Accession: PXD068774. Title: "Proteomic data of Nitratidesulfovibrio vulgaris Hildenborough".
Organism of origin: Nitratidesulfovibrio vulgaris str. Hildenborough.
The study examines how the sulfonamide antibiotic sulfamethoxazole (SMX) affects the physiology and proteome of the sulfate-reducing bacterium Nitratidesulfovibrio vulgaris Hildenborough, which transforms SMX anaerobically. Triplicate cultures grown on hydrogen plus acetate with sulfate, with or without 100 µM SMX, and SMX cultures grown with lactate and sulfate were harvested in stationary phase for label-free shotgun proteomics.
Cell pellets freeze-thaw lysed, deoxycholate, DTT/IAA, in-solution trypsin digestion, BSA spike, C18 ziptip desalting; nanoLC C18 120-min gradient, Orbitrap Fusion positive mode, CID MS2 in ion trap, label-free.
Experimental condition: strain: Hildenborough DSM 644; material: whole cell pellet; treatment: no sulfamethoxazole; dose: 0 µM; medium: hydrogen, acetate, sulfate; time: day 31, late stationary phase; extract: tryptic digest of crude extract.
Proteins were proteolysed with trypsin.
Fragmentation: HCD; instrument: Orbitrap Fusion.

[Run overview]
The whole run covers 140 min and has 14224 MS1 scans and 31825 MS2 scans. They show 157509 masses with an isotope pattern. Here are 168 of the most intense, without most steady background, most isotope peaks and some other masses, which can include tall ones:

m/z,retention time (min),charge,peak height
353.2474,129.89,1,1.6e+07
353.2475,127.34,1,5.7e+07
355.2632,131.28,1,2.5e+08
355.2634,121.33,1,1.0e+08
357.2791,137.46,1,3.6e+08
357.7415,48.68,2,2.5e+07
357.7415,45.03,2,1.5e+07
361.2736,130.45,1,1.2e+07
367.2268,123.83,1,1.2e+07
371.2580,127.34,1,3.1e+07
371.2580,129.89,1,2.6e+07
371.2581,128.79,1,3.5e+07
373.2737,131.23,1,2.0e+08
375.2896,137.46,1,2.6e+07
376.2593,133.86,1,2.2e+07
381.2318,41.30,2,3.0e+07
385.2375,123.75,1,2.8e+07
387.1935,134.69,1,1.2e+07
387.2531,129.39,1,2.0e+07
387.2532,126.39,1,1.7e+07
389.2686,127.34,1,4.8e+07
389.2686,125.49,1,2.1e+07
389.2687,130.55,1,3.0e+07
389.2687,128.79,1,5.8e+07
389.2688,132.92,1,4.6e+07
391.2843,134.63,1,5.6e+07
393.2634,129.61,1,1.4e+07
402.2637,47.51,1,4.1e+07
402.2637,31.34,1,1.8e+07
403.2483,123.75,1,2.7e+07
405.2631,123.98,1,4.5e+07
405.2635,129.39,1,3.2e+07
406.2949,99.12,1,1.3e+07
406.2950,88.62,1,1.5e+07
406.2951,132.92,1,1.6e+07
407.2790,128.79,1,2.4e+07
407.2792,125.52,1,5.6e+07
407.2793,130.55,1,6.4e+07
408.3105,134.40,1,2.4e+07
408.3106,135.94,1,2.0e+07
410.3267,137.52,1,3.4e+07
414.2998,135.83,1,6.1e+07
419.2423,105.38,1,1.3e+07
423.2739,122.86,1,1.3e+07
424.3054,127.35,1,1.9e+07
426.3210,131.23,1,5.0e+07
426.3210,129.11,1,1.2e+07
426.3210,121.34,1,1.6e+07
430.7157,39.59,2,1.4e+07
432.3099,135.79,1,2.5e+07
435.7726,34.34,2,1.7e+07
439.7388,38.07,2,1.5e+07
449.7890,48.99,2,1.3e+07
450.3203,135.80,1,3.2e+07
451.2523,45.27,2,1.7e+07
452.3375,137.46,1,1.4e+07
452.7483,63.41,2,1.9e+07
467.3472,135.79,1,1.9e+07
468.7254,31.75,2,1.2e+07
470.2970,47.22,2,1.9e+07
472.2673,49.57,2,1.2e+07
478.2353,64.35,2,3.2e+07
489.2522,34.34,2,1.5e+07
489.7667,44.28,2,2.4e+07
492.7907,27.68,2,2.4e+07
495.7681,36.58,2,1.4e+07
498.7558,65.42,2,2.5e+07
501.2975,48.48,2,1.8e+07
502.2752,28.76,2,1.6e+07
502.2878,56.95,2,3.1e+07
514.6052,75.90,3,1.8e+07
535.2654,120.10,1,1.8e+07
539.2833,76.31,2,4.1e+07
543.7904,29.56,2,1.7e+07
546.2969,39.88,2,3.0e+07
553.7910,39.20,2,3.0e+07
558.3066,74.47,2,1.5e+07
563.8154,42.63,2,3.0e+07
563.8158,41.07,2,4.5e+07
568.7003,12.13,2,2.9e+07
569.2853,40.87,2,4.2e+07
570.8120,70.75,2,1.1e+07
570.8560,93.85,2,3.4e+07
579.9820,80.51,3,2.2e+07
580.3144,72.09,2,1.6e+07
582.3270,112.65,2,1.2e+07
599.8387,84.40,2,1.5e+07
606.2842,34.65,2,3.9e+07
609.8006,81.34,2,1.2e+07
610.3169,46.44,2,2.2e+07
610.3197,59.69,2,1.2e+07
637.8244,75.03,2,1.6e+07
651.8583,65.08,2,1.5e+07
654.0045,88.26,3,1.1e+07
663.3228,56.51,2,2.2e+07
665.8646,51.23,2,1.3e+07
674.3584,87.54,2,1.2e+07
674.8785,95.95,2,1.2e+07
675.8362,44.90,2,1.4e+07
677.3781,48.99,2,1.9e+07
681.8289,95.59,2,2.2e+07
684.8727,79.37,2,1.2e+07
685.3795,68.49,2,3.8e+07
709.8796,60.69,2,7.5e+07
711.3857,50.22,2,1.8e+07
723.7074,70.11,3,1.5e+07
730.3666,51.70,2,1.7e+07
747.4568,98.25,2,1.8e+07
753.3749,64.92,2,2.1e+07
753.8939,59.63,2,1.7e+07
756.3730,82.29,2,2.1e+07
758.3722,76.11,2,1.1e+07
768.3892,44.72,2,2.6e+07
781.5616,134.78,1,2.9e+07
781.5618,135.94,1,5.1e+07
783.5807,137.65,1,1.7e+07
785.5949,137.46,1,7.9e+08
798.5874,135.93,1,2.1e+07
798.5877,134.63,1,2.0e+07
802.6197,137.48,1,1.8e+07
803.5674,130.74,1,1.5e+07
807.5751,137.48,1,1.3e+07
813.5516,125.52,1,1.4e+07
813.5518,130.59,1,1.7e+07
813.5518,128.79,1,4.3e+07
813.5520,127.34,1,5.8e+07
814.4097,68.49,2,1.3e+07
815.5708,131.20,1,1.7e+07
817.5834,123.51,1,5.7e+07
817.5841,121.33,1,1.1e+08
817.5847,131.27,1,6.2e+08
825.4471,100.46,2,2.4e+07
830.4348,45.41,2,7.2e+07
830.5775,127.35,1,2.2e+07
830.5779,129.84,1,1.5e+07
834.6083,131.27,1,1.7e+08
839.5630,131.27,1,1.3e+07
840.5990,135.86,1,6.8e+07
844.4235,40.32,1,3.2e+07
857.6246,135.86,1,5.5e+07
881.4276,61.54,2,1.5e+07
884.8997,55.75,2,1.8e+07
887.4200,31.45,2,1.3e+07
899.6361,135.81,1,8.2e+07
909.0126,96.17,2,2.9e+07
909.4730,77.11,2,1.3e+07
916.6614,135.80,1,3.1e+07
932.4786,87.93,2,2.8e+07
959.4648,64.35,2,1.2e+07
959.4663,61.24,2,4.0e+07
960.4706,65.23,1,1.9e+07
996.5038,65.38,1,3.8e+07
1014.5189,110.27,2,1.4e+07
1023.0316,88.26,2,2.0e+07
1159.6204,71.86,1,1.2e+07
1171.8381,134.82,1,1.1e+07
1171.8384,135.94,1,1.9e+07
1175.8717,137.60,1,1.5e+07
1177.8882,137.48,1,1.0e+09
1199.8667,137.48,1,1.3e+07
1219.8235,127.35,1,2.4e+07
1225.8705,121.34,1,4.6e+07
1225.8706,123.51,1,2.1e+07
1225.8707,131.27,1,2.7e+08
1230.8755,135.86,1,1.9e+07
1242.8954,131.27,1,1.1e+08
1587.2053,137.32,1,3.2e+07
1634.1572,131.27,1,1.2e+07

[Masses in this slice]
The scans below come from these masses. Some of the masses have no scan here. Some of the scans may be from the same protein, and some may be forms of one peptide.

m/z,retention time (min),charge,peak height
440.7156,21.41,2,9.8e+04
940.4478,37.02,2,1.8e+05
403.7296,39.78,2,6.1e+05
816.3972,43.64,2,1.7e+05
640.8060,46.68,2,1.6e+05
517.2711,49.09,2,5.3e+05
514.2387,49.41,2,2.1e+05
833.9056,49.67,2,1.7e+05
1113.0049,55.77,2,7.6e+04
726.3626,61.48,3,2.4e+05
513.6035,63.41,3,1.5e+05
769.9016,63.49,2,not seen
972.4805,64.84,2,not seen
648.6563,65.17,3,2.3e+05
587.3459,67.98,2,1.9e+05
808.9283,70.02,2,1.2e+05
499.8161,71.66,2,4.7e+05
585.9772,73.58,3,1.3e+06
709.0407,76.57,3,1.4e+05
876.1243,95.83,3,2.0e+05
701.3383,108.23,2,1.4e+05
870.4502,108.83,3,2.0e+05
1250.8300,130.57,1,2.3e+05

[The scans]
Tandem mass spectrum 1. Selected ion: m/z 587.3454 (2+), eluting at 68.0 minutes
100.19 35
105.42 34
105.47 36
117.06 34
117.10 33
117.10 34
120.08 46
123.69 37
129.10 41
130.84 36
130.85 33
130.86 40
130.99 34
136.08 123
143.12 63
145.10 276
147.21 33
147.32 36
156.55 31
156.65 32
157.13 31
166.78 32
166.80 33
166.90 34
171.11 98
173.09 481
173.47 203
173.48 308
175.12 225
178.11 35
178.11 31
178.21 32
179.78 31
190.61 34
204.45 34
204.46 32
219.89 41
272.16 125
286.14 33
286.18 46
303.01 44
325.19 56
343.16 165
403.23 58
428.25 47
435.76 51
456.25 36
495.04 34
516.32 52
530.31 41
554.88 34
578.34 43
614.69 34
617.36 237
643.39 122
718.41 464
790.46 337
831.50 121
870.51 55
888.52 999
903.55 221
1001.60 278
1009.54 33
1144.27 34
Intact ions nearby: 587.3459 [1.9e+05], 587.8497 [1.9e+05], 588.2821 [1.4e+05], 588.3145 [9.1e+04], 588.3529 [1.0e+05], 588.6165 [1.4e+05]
Assigned peaks: 175.12 (y1) | 403.23 (y3) | 516.32 (y4) | 617.36 (y5) | 718.41 (y6) | 831.50 (y7) | 888.52 (y8) | 1001.60 (y9) | 173.09 (b2) | 286.18 (b3) | 870.51 (y8-18) | 435.76 (y8-18^2+) | 325.19 (b4-18) | 145.10 (a2) | 578.34 (parent-18^2+) | 143.12 (IG-28 internal) | 171.11 (IG internal)
Call: TAIGLTTIIDR
Confidence: high, 99%
Protein: histidine kinase (DVU_0025, Q72G36)
Further peaks fit a co-eluting peptide: TAVIFINQIR, charge 2, m/z 587.85; its peaks: 272.16 (b3) | 530.31 (y4) | 643.39 (y5) | 790.46 (y6) | 903.55 (y7)

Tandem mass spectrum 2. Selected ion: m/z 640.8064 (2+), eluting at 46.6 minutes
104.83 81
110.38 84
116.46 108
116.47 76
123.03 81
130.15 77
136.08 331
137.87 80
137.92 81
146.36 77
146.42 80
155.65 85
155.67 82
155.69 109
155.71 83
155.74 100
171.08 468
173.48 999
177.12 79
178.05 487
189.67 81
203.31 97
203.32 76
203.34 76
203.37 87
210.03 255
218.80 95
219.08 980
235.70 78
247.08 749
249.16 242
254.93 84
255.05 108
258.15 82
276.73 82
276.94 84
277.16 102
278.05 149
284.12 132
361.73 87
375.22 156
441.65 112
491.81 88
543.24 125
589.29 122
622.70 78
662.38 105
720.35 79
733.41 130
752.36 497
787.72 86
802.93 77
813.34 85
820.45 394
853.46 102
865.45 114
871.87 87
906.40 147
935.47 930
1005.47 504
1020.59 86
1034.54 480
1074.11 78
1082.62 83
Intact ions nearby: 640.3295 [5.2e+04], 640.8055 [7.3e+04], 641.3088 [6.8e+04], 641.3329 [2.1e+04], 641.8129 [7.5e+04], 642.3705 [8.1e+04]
Assigned peaks: 375.22 (y3) | 662.38 (y6) | 733.41 (y7) | 820.45 (y8) | 935.47 (y9) | 1034.54 (y10) | 247.08 (b2) | 906.40 (b9) | 1005.47 (b10) | 258.15 (y2-18) | 219.08 (a2)
Call: DMVDSASSIVEK
Confidence: high, 99%
Protein: Methyl-accepting chemotaxis protein, putative (DVU_0018, Q72G42)

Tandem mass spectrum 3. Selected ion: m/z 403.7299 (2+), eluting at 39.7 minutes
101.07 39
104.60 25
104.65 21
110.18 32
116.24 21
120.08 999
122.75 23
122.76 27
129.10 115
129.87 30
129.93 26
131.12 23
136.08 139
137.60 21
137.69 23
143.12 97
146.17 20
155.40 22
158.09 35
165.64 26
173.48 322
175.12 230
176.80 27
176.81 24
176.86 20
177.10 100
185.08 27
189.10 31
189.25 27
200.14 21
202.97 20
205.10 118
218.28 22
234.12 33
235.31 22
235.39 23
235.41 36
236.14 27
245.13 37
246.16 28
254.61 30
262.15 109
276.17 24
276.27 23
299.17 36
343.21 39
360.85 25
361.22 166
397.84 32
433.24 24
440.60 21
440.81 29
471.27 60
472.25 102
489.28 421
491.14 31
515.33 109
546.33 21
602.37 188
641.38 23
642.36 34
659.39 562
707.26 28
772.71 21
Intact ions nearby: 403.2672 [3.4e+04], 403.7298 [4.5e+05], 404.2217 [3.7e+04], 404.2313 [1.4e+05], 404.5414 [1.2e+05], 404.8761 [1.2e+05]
Assigned peaks: 175.12 (y1) | 262.15 (y2) | 361.22 (y3) | 489.28 (y4) | 602.37 (y5) | 659.39 (y6) | 205.10 (b2) | 158.09 (y1-17) | 245.13 (y2-17) | 343.21 (y3-18) | 471.27 (y4-18) | 472.25 (y4-17) | 236.14 (y4-18^2+) | 641.38 (y6-18) | 642.36 (y6-17) | 177.10 (a2) | 299.17 (GLQ internal) | 101.07 (imm(Q)) | 120.08 (imm(F))
Call: FGLQVSR
Confidence: high, 99%
Protein: Potassium uptake protein TrkA, putative (DVU_0412, Q72F06)

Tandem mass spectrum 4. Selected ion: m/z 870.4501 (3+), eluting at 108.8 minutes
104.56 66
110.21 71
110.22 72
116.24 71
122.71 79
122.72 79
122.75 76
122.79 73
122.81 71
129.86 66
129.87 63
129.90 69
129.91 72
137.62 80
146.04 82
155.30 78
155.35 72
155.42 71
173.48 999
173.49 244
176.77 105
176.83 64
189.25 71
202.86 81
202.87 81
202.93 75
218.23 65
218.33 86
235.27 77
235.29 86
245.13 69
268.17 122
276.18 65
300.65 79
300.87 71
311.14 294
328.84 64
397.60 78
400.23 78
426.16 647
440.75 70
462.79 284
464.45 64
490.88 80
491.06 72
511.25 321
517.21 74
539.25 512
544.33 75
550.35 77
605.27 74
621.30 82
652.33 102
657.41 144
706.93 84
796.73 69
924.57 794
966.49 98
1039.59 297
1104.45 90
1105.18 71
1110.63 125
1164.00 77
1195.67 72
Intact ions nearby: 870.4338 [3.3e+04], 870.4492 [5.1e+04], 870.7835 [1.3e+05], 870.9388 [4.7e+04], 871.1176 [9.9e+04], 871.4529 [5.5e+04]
Assigned peaks: 544.33 (y4) | 657.41 (y5) | 924.57 (y8) | 462.79 (y8^2+) | 1039.59 (y9) | 1110.63 (y10) | 311.14 (b3) | 426.16 (b4) | 539.25 (b5) | 652.33 (b6) | 966.49 (b9) | 511.25 (a5) | 268.17 (PAV internal)
Call: (-17.03)-QAQDILSQVYQGNAADPAVLQQLR
Confidence: fairly high, 90%
Protein: Potassium uptake protein TrkA, putative (DVU_0412, Q72F06)

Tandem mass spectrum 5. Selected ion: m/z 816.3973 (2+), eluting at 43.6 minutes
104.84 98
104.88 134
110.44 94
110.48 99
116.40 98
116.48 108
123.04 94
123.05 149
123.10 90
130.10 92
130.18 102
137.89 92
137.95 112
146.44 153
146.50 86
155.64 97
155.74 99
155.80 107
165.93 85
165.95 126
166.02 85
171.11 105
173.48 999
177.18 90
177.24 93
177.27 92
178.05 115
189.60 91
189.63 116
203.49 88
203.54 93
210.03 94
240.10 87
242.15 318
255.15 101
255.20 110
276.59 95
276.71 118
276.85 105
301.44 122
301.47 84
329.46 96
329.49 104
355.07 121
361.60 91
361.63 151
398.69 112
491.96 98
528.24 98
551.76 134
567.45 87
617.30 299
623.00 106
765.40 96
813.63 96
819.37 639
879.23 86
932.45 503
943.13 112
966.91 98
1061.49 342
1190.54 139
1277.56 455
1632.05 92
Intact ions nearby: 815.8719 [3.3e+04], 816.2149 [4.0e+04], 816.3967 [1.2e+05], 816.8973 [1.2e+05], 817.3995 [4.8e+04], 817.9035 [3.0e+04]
Assigned peaks: 617.30 (y6) | 819.37 (y8) | 932.45 (y9) | 1061.49 (y10) | 1190.54 (y11) | 1277.56 (y12) | 171.11 (b2) | 242.15 (b3)
Call: VAALSEEISDGAEGQR
Confidence: high, 99%
Protein: Methyl-accepting chemotaxis protein, putative (DVU_0018, Q72G42)

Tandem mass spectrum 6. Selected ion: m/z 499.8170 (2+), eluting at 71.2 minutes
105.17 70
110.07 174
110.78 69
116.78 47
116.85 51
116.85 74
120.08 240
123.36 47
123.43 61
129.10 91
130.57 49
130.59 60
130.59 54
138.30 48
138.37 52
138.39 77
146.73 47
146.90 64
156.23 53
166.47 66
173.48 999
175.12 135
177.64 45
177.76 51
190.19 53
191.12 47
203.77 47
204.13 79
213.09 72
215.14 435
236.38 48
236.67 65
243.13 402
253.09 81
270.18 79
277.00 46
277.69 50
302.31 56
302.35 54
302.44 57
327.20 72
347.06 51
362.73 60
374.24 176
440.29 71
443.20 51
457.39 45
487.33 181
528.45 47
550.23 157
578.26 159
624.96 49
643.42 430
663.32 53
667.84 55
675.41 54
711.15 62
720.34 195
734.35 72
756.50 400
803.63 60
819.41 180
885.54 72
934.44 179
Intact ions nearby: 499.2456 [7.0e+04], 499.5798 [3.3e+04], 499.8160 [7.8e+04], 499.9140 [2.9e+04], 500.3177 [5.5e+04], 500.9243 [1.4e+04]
Assigned peaks: 204.13 (y2) | 374.24 (y4) | 487.33 (y5) | 643.42 (y7) | 756.50 (y8) | 885.54 (y9) | 243.13 (b2) | 129.10 (y1-18) | 215.14 (a2) | 270.18 (IGV internal) | 327.20 (GVIG internal)
Call: LEIGVIGLGK
Confidence: high, 99%
Protein: Potassium uptake protein TrkA, putative (DVU_0412, Q72F06)

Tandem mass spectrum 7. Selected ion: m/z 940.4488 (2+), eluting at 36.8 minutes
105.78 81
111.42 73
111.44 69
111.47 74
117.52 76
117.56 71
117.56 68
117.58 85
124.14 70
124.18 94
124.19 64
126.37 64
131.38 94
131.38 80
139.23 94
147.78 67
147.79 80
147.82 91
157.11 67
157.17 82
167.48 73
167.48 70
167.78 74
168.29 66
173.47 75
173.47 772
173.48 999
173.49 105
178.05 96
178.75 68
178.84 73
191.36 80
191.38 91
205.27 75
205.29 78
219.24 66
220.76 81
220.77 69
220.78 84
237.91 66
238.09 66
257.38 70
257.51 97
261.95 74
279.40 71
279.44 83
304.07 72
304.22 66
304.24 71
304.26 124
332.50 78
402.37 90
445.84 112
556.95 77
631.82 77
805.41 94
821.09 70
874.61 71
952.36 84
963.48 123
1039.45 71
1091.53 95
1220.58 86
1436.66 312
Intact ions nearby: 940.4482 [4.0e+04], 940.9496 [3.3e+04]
Assigned peaks: 805.41 (y7) | 963.48 (y9) | 1091.53 (y10) | 1220.58 (y11) | 1436.66 (y13)
Call: SIATASEEQSAASEEITR
Confidence: fairly high, 90%
Protein: Methyl-accepting chemotaxis protein, putative (DVU_0018, Q72G42)

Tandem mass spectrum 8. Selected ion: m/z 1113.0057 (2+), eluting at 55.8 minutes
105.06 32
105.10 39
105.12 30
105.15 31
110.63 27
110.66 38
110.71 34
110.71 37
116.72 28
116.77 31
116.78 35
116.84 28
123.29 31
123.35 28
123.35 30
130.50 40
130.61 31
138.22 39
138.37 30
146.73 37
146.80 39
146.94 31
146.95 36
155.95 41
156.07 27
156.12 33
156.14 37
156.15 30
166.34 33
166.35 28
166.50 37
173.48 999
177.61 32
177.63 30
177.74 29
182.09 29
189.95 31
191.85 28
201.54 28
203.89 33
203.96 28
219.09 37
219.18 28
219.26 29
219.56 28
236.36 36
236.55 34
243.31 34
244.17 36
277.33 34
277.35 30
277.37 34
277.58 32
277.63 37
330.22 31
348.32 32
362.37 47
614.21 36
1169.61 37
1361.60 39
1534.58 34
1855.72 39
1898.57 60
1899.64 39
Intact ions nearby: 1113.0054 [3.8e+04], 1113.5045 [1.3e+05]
Assigned peaks: 244.17 (y2)
Call: GALDSNYC(+57.02)DENKDLVADTPK
Confidence: low, 45%
Protein: Phosphonate ABC transporter, periplasmic phosphonate-binding protein, putative (DVU_1937, Q72AQ5), if the peptide is right

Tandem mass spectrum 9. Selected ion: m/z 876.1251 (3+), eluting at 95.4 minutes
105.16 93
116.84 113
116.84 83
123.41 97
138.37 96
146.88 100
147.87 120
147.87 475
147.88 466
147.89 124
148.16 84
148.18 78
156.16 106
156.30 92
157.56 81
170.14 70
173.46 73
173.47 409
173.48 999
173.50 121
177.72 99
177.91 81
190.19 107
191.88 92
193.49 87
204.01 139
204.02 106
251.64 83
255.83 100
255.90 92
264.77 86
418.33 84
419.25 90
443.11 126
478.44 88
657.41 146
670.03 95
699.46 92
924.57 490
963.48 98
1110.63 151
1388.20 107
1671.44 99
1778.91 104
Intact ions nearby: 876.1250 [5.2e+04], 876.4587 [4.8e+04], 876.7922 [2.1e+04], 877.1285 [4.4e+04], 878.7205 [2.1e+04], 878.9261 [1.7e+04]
Relative to scan 4, this peptide measures about 17.03 Da heavier. Recurring here: scan 4's y5, y8 and y10.
Assigned peaks: 657.41 (y5) | 924.57 (y8) | 1110.63 (y10)
Call: QAQDILSQVYQGNAADPAVLQQLR
Confidence: low, 60%
Protein: Potassium uptake protein TrkA, putative (DVU_0412, Q72F06), if the peptide is right

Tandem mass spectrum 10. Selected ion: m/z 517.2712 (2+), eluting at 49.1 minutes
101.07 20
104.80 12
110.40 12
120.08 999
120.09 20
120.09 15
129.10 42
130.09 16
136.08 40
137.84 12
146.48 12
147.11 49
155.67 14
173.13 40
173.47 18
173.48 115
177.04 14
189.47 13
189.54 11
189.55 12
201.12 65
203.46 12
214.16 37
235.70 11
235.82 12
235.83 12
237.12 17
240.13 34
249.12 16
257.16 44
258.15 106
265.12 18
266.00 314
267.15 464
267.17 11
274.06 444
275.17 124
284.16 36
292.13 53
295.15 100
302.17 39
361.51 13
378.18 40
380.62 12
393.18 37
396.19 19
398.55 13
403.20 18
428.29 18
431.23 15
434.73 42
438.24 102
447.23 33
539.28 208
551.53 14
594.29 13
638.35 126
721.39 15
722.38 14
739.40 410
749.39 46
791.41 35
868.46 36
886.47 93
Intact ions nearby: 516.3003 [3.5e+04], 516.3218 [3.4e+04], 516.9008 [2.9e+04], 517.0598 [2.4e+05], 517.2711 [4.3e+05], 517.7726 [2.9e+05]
Assigned peaks: 147.11 (y1) | 275.17 (y2) | 438.24 (y3) | 539.28 (y4) | 638.35 (y5) | 739.40 (y6) | 886.47 (y7) | 295.15 (b2) | 396.19 (b3) | 129.10 (y1-18) | 130.09 (y1-17) | 257.16 (y2-18) | 258.15 (y2-17) | 721.39 (y6-18) | 722.38 (y6-17) | 868.46 (y7-18) | 434.73 (y7-18^2+) | 378.18 (b3-18) | 267.15 (a2) | 173.13 (TV-28 internal) | 201.12 (TV internal) | 237.12 (TY-28 internal) | 249.12 (FT internal) | 265.12 (TY internal) | 284.16 (TVT-18 internal) | 292.13 (YQ internal) | 302.17 (TVT internal) | 393.18 (TYQ internal) | 101.07 (imm(Q)) | 120.08 (imm(F)) | 136.08 (imm(Y))
Call: FFTVTYQK
Confidence: high, 99%
Protein: Phosphonate ABC transporter, periplasmic phosphonate-binding protein, putative (DVU_1937, Q72AQ5)

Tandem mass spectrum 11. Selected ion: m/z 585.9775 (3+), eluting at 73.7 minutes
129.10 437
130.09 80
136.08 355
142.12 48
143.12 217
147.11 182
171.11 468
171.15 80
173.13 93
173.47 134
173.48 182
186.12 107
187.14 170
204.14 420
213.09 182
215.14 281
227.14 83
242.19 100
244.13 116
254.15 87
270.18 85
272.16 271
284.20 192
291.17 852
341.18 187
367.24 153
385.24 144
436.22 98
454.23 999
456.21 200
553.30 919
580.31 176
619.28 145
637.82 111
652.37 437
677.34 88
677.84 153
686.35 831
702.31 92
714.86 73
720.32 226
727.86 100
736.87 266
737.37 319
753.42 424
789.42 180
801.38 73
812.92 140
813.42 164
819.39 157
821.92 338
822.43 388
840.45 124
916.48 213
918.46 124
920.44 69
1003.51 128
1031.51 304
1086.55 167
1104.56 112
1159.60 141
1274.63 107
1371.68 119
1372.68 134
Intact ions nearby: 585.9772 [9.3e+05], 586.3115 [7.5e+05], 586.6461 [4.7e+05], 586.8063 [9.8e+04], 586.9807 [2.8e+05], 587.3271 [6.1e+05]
Assigned peaks: 147.11 (y1) | 204.14 (y2) | 291.17 (y3) | 454.23 (y4) | 553.30 (y5) | 652.37 (y6) | 753.42 (y7) | 916.48 (y8) | 1031.51 (y9) | 1159.60 (y10) | 580.31 (y10^2+) | 1274.63 (y11) | 637.82 (y11^2+) | 1371.68 (y12) | 686.35 (y12^2+) | 736.87 (y13^2+) | 821.92 (y15^2+) | 171.11 (b2) | 284.20 (b3) | 385.24 (b4) | 840.45 (b8) | 1003.51 (b9) | 1104.56 (b10) | 129.10 (y1-18) | 130.09 (y1-17) | 186.12 (y2-18) | 436.22 (y4-18) | 677.34 (y12-18^2+) | 727.86 (y13-18^2+) | 812.92 (y15-18^2+) | 813.42 (y15-17^2+) | 367.24 (b4-18) | 1086.55 (b10-18) | 143.12 (a2) | 187.14 (LT-28 internal) | 213.09 (PD internal) | 215.14 (LT internal) | 244.13 (DK internal) | 254.15 (GLT-18 internal) | 272.16 (GLT internal) | 341.18 (PDK internal) | 456.21 (PDKD internal) | 619.28 (PDKDY internal) | 720.32 (PDKDYT internal) | 136.08 (imm(Y)) | 737.37 (y13^2+ isotope) | 822.43 (y15^2+ isotope) | 1372.68 (y12 isotope)
Call: LGLTPDKDYTVVYSGK
Confidence: high, 99%
Protein: Phosphonate ABC transporter, periplasmic phosphonate-binding protein, putative (DVU_1937, Q72AQ5)

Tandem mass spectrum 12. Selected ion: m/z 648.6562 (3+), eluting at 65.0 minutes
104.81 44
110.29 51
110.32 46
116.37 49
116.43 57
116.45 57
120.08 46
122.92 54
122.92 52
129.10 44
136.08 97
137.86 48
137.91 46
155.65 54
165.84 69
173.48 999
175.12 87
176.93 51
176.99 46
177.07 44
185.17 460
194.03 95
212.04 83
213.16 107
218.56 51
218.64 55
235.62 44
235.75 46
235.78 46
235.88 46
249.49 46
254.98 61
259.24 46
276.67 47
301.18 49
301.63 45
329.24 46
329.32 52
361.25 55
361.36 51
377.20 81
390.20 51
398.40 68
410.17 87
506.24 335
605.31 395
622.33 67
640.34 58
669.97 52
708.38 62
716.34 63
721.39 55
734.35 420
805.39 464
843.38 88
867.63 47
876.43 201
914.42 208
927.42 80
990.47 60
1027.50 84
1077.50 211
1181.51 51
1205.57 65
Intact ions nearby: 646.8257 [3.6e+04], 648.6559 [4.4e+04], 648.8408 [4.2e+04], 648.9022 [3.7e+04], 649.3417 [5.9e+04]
Assigned peaks: 175.12 (y1) | 377.20 (y3) | 506.24 (y4) | 605.31 (y5) | 734.35 (y6) | 805.39 (y7) | 876.43 (y8) | 990.47 (y9) | 1077.50 (y10) | 1205.57 (y11) | 213.16 (b2) | 640.34 (b5) | 716.34 (y6-18) | 622.33 (b5-18) | 721.39 (b6-18) | 185.17 (a2) | 136.08 (imm(Y))
Call: VIYYTVQSNAAEVEAMR
Confidence: high, 99%
Protein: Phosphonate ABC transporter, periplasmic phosphonate-binding protein, putative (DVU_1937, Q72AQ5)
Further peaks fit a co-eluting peptide: IGVIAGC(+57.02)HVADGK, charge 2, m/z 648.84; its peaks: 390.20 (y4) | 843.38 (y8) | 914.42 (y9) | 1027.50 (y10)

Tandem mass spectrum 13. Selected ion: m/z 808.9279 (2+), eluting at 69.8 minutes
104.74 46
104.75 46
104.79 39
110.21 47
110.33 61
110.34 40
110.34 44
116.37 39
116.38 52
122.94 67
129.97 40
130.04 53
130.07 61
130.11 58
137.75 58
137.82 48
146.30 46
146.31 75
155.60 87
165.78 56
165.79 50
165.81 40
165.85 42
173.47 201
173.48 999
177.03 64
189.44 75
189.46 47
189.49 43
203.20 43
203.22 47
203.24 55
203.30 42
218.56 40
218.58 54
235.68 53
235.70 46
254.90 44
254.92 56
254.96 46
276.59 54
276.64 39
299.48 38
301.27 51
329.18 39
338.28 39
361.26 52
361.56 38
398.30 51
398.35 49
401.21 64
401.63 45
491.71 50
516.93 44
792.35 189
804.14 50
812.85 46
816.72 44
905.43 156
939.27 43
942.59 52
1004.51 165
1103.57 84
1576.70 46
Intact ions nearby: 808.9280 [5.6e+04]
Assigned peaks: 792.35 (y7) | 905.43 (y8) | 1004.51 (y9) | 1103.57 (y10) | 401.21 (b4)
Call: ALSEIVVLSEQSADR
Confidence: fairly high, 90%
Protein: Methyl-accepting chemotaxis protein, putative (DVU_0018, Q72G42)

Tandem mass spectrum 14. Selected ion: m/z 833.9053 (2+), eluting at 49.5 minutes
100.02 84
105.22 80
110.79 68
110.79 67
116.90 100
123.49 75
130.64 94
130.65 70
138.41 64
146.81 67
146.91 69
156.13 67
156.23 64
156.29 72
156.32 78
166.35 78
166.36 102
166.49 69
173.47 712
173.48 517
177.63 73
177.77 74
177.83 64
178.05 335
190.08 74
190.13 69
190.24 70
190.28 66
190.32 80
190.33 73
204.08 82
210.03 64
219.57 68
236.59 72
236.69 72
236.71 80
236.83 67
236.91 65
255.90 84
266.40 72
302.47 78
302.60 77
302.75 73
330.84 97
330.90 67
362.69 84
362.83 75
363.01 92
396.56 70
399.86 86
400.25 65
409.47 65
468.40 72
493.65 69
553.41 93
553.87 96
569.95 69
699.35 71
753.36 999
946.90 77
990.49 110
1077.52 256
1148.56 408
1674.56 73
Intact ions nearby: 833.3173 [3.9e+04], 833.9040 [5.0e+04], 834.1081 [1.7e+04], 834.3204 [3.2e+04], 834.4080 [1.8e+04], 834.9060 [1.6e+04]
Assigned peaks: 990.49 (y10) | 1077.52 (y11) | 1148.56 (y12)
Call: YAGQVASGELDASVSGR
Confidence: low, 60%
Protein: Methyl-accepting chemotaxis protein, putative (DVU_0018, Q72G42), if the peptide is right

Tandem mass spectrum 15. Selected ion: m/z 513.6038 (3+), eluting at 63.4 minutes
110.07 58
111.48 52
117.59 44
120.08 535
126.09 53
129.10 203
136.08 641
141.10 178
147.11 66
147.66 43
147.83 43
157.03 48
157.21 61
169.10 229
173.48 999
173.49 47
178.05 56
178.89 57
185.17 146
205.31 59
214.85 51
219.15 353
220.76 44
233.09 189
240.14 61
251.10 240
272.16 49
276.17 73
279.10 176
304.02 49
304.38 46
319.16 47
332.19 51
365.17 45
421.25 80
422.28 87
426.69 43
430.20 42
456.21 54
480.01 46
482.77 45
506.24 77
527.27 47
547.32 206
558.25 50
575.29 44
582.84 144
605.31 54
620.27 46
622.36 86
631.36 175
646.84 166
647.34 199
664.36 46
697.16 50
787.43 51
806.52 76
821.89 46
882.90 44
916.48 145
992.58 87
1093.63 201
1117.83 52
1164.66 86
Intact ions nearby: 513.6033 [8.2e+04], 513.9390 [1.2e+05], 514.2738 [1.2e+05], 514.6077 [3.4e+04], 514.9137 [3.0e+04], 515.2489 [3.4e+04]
Assigned peaks: 147.11 (y1) | 319.16 (y3) | 575.29 (y5) | 787.43 (y7) | 916.48 (y8) | 527.27 (y9^2+) | 646.84 (y12^2+) | 482.77 (b9^2+) | 129.10 (y1-18) | 430.20 (y4-17) | 558.25 (y5-17) | 219.15 (a2) | 240.14 (PAA internal) | 506.24 (PAAHE internal) | 605.31 (PAAHEV internal) | 110.07 (imm(H)) | 120.08 (imm(F)) | 647.34 (y12^2+ isotope)
Call: FVPAAHEVLQQGDK
Confidence: high, 99%
Protein: Potassium uptake protein TrkA, putative (DVU_0412, Q72F06)

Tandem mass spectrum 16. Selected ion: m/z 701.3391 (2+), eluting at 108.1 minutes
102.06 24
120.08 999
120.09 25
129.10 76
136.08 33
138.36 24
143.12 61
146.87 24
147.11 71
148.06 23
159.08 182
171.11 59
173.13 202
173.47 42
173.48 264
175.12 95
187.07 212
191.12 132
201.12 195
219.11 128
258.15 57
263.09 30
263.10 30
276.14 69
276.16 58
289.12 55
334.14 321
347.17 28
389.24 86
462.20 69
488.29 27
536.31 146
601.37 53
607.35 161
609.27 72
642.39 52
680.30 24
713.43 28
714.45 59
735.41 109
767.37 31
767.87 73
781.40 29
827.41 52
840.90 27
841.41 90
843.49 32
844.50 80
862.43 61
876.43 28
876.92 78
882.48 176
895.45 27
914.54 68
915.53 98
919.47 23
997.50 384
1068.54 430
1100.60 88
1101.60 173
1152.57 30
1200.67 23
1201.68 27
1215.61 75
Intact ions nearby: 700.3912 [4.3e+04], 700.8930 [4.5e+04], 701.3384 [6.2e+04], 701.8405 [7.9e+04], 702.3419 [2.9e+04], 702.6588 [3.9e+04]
Assigned peaks: 147.11 (y1) | 276.16 (y2) | 389.24 (y3) | 536.31 (y4) | 607.35 (y5) | 735.41 (y6) | 882.48 (y7) | 997.50 (y8) | 1068.54 (y9) | 1215.61 (y10) | 187.07 (b2) | 334.14 (b3) | 129.10 (y1-18) | 258.15 (y2-18) | 159.08 (a2) | 191.12 (AF-28 internal) | 219.11 (AF internal) | 263.10 (DF internal) | 276.14 (FQ internal) | 347.17 (FQA internal) | 462.20 (ADFQ internal) | 102.06 (imm(E)) | 120.08 (imm(F))
Call: DAFADFQAFLEK
Confidence: high, 99%
Protein: Phosphonate ABC transporter, periplasmic phosphonate-binding protein, putative (DVU_1937, Q72AQ5)

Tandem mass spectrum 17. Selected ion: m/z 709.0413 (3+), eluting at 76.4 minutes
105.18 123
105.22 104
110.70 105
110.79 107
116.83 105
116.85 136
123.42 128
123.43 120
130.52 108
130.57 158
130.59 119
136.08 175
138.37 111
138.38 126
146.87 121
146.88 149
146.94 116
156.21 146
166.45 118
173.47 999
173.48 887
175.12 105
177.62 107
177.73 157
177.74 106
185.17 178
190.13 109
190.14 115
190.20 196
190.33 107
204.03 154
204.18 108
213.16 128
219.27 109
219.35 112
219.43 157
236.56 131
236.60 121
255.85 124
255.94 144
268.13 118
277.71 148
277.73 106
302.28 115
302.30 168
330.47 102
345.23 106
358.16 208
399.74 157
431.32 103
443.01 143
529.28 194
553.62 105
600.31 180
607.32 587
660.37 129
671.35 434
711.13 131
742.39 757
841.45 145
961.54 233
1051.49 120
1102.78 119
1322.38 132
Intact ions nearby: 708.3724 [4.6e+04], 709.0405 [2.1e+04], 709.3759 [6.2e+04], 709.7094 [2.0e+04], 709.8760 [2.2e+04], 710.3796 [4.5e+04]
Assigned peaks: 175.12 (y1) | 529.28 (y4) | 600.31 (y5) | 671.35 (y6) | 742.39 (y7) | 841.45 (y8) | 213.16 (b2) | 185.17 (a2)
Call: LVVDAAASMVQAQVAAAPQER
Confidence: fairly high, 90%
Protein: Methyl-accepting chemotaxis protein, putative (DVU_0018, Q72G42)

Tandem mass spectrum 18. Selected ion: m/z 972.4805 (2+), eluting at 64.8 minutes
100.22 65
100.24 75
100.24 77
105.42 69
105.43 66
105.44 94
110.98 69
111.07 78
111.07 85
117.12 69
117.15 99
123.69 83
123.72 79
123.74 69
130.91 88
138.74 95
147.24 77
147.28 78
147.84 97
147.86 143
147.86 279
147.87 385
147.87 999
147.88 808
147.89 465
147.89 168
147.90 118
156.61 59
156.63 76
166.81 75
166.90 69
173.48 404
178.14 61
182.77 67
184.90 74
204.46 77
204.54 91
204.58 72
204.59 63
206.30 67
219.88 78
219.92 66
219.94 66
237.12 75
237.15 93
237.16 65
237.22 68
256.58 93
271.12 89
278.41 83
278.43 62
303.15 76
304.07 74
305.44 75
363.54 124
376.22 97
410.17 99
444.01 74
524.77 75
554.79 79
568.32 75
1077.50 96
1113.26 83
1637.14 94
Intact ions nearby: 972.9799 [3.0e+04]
Assigned peaks: 1077.50 (y10) | 376.22 (b3)
Call: VIYYTVQSNAAEVEAMR
Confidence: low, 60%
Protein: Phosphonate ABC transporter, periplasmic phosphonate-binding protein, putative (DVU_1937, Q72AQ5), if the peptide is right

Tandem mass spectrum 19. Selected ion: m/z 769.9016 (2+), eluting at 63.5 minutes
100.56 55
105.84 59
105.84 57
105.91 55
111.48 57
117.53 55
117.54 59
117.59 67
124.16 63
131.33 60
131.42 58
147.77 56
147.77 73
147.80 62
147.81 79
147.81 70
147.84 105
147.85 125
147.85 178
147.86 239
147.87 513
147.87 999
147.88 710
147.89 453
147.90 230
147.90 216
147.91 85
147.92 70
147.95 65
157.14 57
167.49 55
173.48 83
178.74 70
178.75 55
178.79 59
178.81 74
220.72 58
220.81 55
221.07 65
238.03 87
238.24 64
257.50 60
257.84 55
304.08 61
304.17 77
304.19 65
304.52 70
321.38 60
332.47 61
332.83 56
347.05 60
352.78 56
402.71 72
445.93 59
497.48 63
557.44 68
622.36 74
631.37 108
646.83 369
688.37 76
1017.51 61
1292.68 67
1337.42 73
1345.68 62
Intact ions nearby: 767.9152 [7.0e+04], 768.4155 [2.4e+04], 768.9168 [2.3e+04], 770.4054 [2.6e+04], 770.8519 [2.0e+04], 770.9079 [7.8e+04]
Assigned peaks: 688.37 (y6) | 1292.68 (y12) | 646.83 (y12^2+)
Call: FVPAAHEVLQQGDK
Confidence: low, 60%
Protein: Potassium uptake protein TrkA, putative (DVU_0412, Q72F06), if the peptide is right

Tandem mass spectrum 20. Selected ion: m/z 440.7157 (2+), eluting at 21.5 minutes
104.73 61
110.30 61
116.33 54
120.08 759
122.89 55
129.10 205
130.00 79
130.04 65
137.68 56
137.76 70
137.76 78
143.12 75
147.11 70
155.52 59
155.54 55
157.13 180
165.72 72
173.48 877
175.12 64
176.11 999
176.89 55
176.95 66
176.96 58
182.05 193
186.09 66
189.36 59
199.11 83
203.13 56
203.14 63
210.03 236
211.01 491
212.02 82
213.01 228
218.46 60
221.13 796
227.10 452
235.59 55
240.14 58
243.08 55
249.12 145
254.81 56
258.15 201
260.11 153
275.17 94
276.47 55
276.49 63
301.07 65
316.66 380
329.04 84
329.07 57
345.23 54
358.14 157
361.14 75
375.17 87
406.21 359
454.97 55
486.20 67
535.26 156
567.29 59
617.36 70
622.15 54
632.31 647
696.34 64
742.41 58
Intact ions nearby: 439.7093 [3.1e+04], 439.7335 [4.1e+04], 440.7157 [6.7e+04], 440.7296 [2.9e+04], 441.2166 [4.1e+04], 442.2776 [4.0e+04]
Assigned peaks: 147.11 (y1) | 275.17 (y2) | 406.21 (y3) | 535.26 (y4) | 632.31 (y5) | 316.66 (y5^2+) | 249.12 (b2) | 129.10 (y1-18) | 258.15 (y2-17) | 221.13 (a2) | 358.14 (PEM internal) | 486.20 (PEMQ internal) | 120.08 (imm(F))
Call: FTPEMQK
Confidence: high, 98%
Protein: Phosphonate ABC transporter, periplasmic phosphonate-binding protein, putative (DVU_1937, Q72AQ5)

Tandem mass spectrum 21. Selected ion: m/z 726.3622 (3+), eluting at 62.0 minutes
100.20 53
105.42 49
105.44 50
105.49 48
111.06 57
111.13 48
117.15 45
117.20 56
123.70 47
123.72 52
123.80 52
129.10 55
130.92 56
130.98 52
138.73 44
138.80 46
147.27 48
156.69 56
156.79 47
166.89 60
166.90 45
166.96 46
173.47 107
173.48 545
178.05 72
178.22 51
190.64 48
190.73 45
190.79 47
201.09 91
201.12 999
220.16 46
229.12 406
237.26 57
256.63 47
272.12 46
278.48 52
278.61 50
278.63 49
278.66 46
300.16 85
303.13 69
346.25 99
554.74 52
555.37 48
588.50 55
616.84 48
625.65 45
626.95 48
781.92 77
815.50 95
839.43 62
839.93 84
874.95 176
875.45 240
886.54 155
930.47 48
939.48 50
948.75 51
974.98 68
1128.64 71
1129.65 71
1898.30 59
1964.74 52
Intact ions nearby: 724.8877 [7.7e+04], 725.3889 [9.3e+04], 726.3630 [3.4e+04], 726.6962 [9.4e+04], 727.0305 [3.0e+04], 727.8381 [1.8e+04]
Assigned peaks: 346.25 (y3) | 815.50 (y8) | 886.54 (y9) | 1128.64 (y11) | 781.92 (y15^2+) | 839.43 (y16^2+) | 874.95 (y17^2+) | 974.98 (y19^2+) | 229.12 (b2) | 300.16 (b3) | 129.10 (y1-18) | 930.47 (y18-18^2+) | 201.12 (a2) | 201.09 (AE internal) | 272.12 (AEA internal) | 839.93 (y16^2+ isotope) | 875.45 (y17^2+ isotope) | 1129.65 (y11 isotope)
Call: DIAEAN(+0.98)GETFNQAGLEAVAKK
Confidence: fairly high, 90%
Protein: Phosphonate ABC transporter, periplasmic phosphonate-binding protein, putative (DVU_1937, Q72AQ5)

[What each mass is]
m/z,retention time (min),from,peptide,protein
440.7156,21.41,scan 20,FTPEMQK,"Phosphonate ABC transporter, periplasmic phosphonate-binding protein, putative (Q72AQ5)"
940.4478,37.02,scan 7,SIATASEEQSAASEEITR,"Methyl-accepting chemotaxis protein, putative (Q72G42)"
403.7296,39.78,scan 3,FGLQVSR,"Potassium uptake protein TrkA, putative (Q72F06)"
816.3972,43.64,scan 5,VAALSEEISDGAEGQR,"Methyl-accepting chemotaxis protein, putative (Q72G42)"
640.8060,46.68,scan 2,DMVDSASSIVEK,"Methyl-accepting chemotaxis protein, putative (Q72G42)"
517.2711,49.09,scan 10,FFTVTYQK,"Phosphonate ABC transporter, periplasmic phosphonate-binding protein, putative (Q72AQ5)"
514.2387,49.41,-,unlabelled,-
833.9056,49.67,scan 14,YAGQVASGELDASVSGR (uncertain),"Methyl-accepting chemotaxis protein, putative (Q72G42), if the peptide is right"
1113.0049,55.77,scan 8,GALDSNYC(+57.02)DENKDLVADTPK (only a guess),"Phosphonate ABC transporter, periplasmic phosphonate-binding protein, putative (Q72AQ5), if the peptide is right"
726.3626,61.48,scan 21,DIAEAN(+0.98)GETFNQAGLEAVAKK,"Phosphonate ABC transporter, periplasmic phosphonate-binding protein, putative (Q72AQ5)"
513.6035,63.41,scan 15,FVPAAHEVLQQGDK,"Potassium uptake protein TrkA, putative (Q72F06)"
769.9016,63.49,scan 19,FVPAAHEVLQQGDK (uncertain),"Potassium uptake protein TrkA, putative (Q72F06), if the peptide is right"
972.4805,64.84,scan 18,VIYYTVQSNAAEVEAMR (uncertain),"Phosphonate ABC transporter, periplasmic phosphonate-binding protein, putative (Q72AQ5), if the peptide is right"
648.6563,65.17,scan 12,VIYYTVQSNAAEVEAMR,"Phosphonate ABC transporter, periplasmic phosphonate-binding protein, putative (Q72AQ5)"
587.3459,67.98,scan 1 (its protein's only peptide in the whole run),TAIGLTTIIDR,histidine kinase (Q72G36) (rests on one peptide)
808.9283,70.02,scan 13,ALSEIVVLSEQSADR,"Methyl-accepting chemotaxis protein, putative (Q72G42)"
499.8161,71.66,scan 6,LEIGVIGLGK,"Potassium uptake protein TrkA, putative (Q72F06)"
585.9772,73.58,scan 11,LGLTPDKDYTVVYSGK,"Phosphonate ABC transporter, periplasmic phosphonate-binding protein, putative (Q72AQ5)"
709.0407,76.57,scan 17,LVVDAAASMVQAQVAAAPQER,"Methyl-accepting chemotaxis protein, putative (Q72G42)"
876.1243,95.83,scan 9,QAQDILSQVYQGNAADPAVLQQLR (uncertain),"Potassium uptake protein TrkA, putative (Q72F06), if the peptide is right"
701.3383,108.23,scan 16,DAFADFQAFLEK,"Phosphonate ABC transporter, periplasmic phosphonate-binding protein, putative (Q72AQ5)"
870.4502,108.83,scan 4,(-17.03)-QAQDILSQVYQGNAADPAVLQQLR,"Potassium uptake protein TrkA, putative (Q72F06)"
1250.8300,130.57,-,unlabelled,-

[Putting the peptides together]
- Scans 2, 5, 7, 13 and 17: 5 peptides of Methyl-accepting chemotaxis protein, putative (DVU_0018, Q72G42). These scans cover residues 57-68, 89-109, 485-500, 670-684 and 687-704 of its 749 residues. Scan 14 may belong here too.
- Scans 3, 4, 6 and 15: 4 peptides of Potassium uptake protein TrkA, putative (DVU_0412, Q72F06). These scans cover residues 6-22, 43-66 and 193-206 of its 221 residues. Scans 9 and 19 may belong here too.
- Scans 10, 11, 12, 16, 20 and 21: 6 peptides of Phosphonate ABC transporter, periplasmic phosphonate-binding protein, putative (DVU_1937, Q72AQ5). These scans cover residues 75-86, 92-108, 190-205, 279-285, 293-300 and 307-327 of its 337 residues. Scans 8 and 18 may belong here too.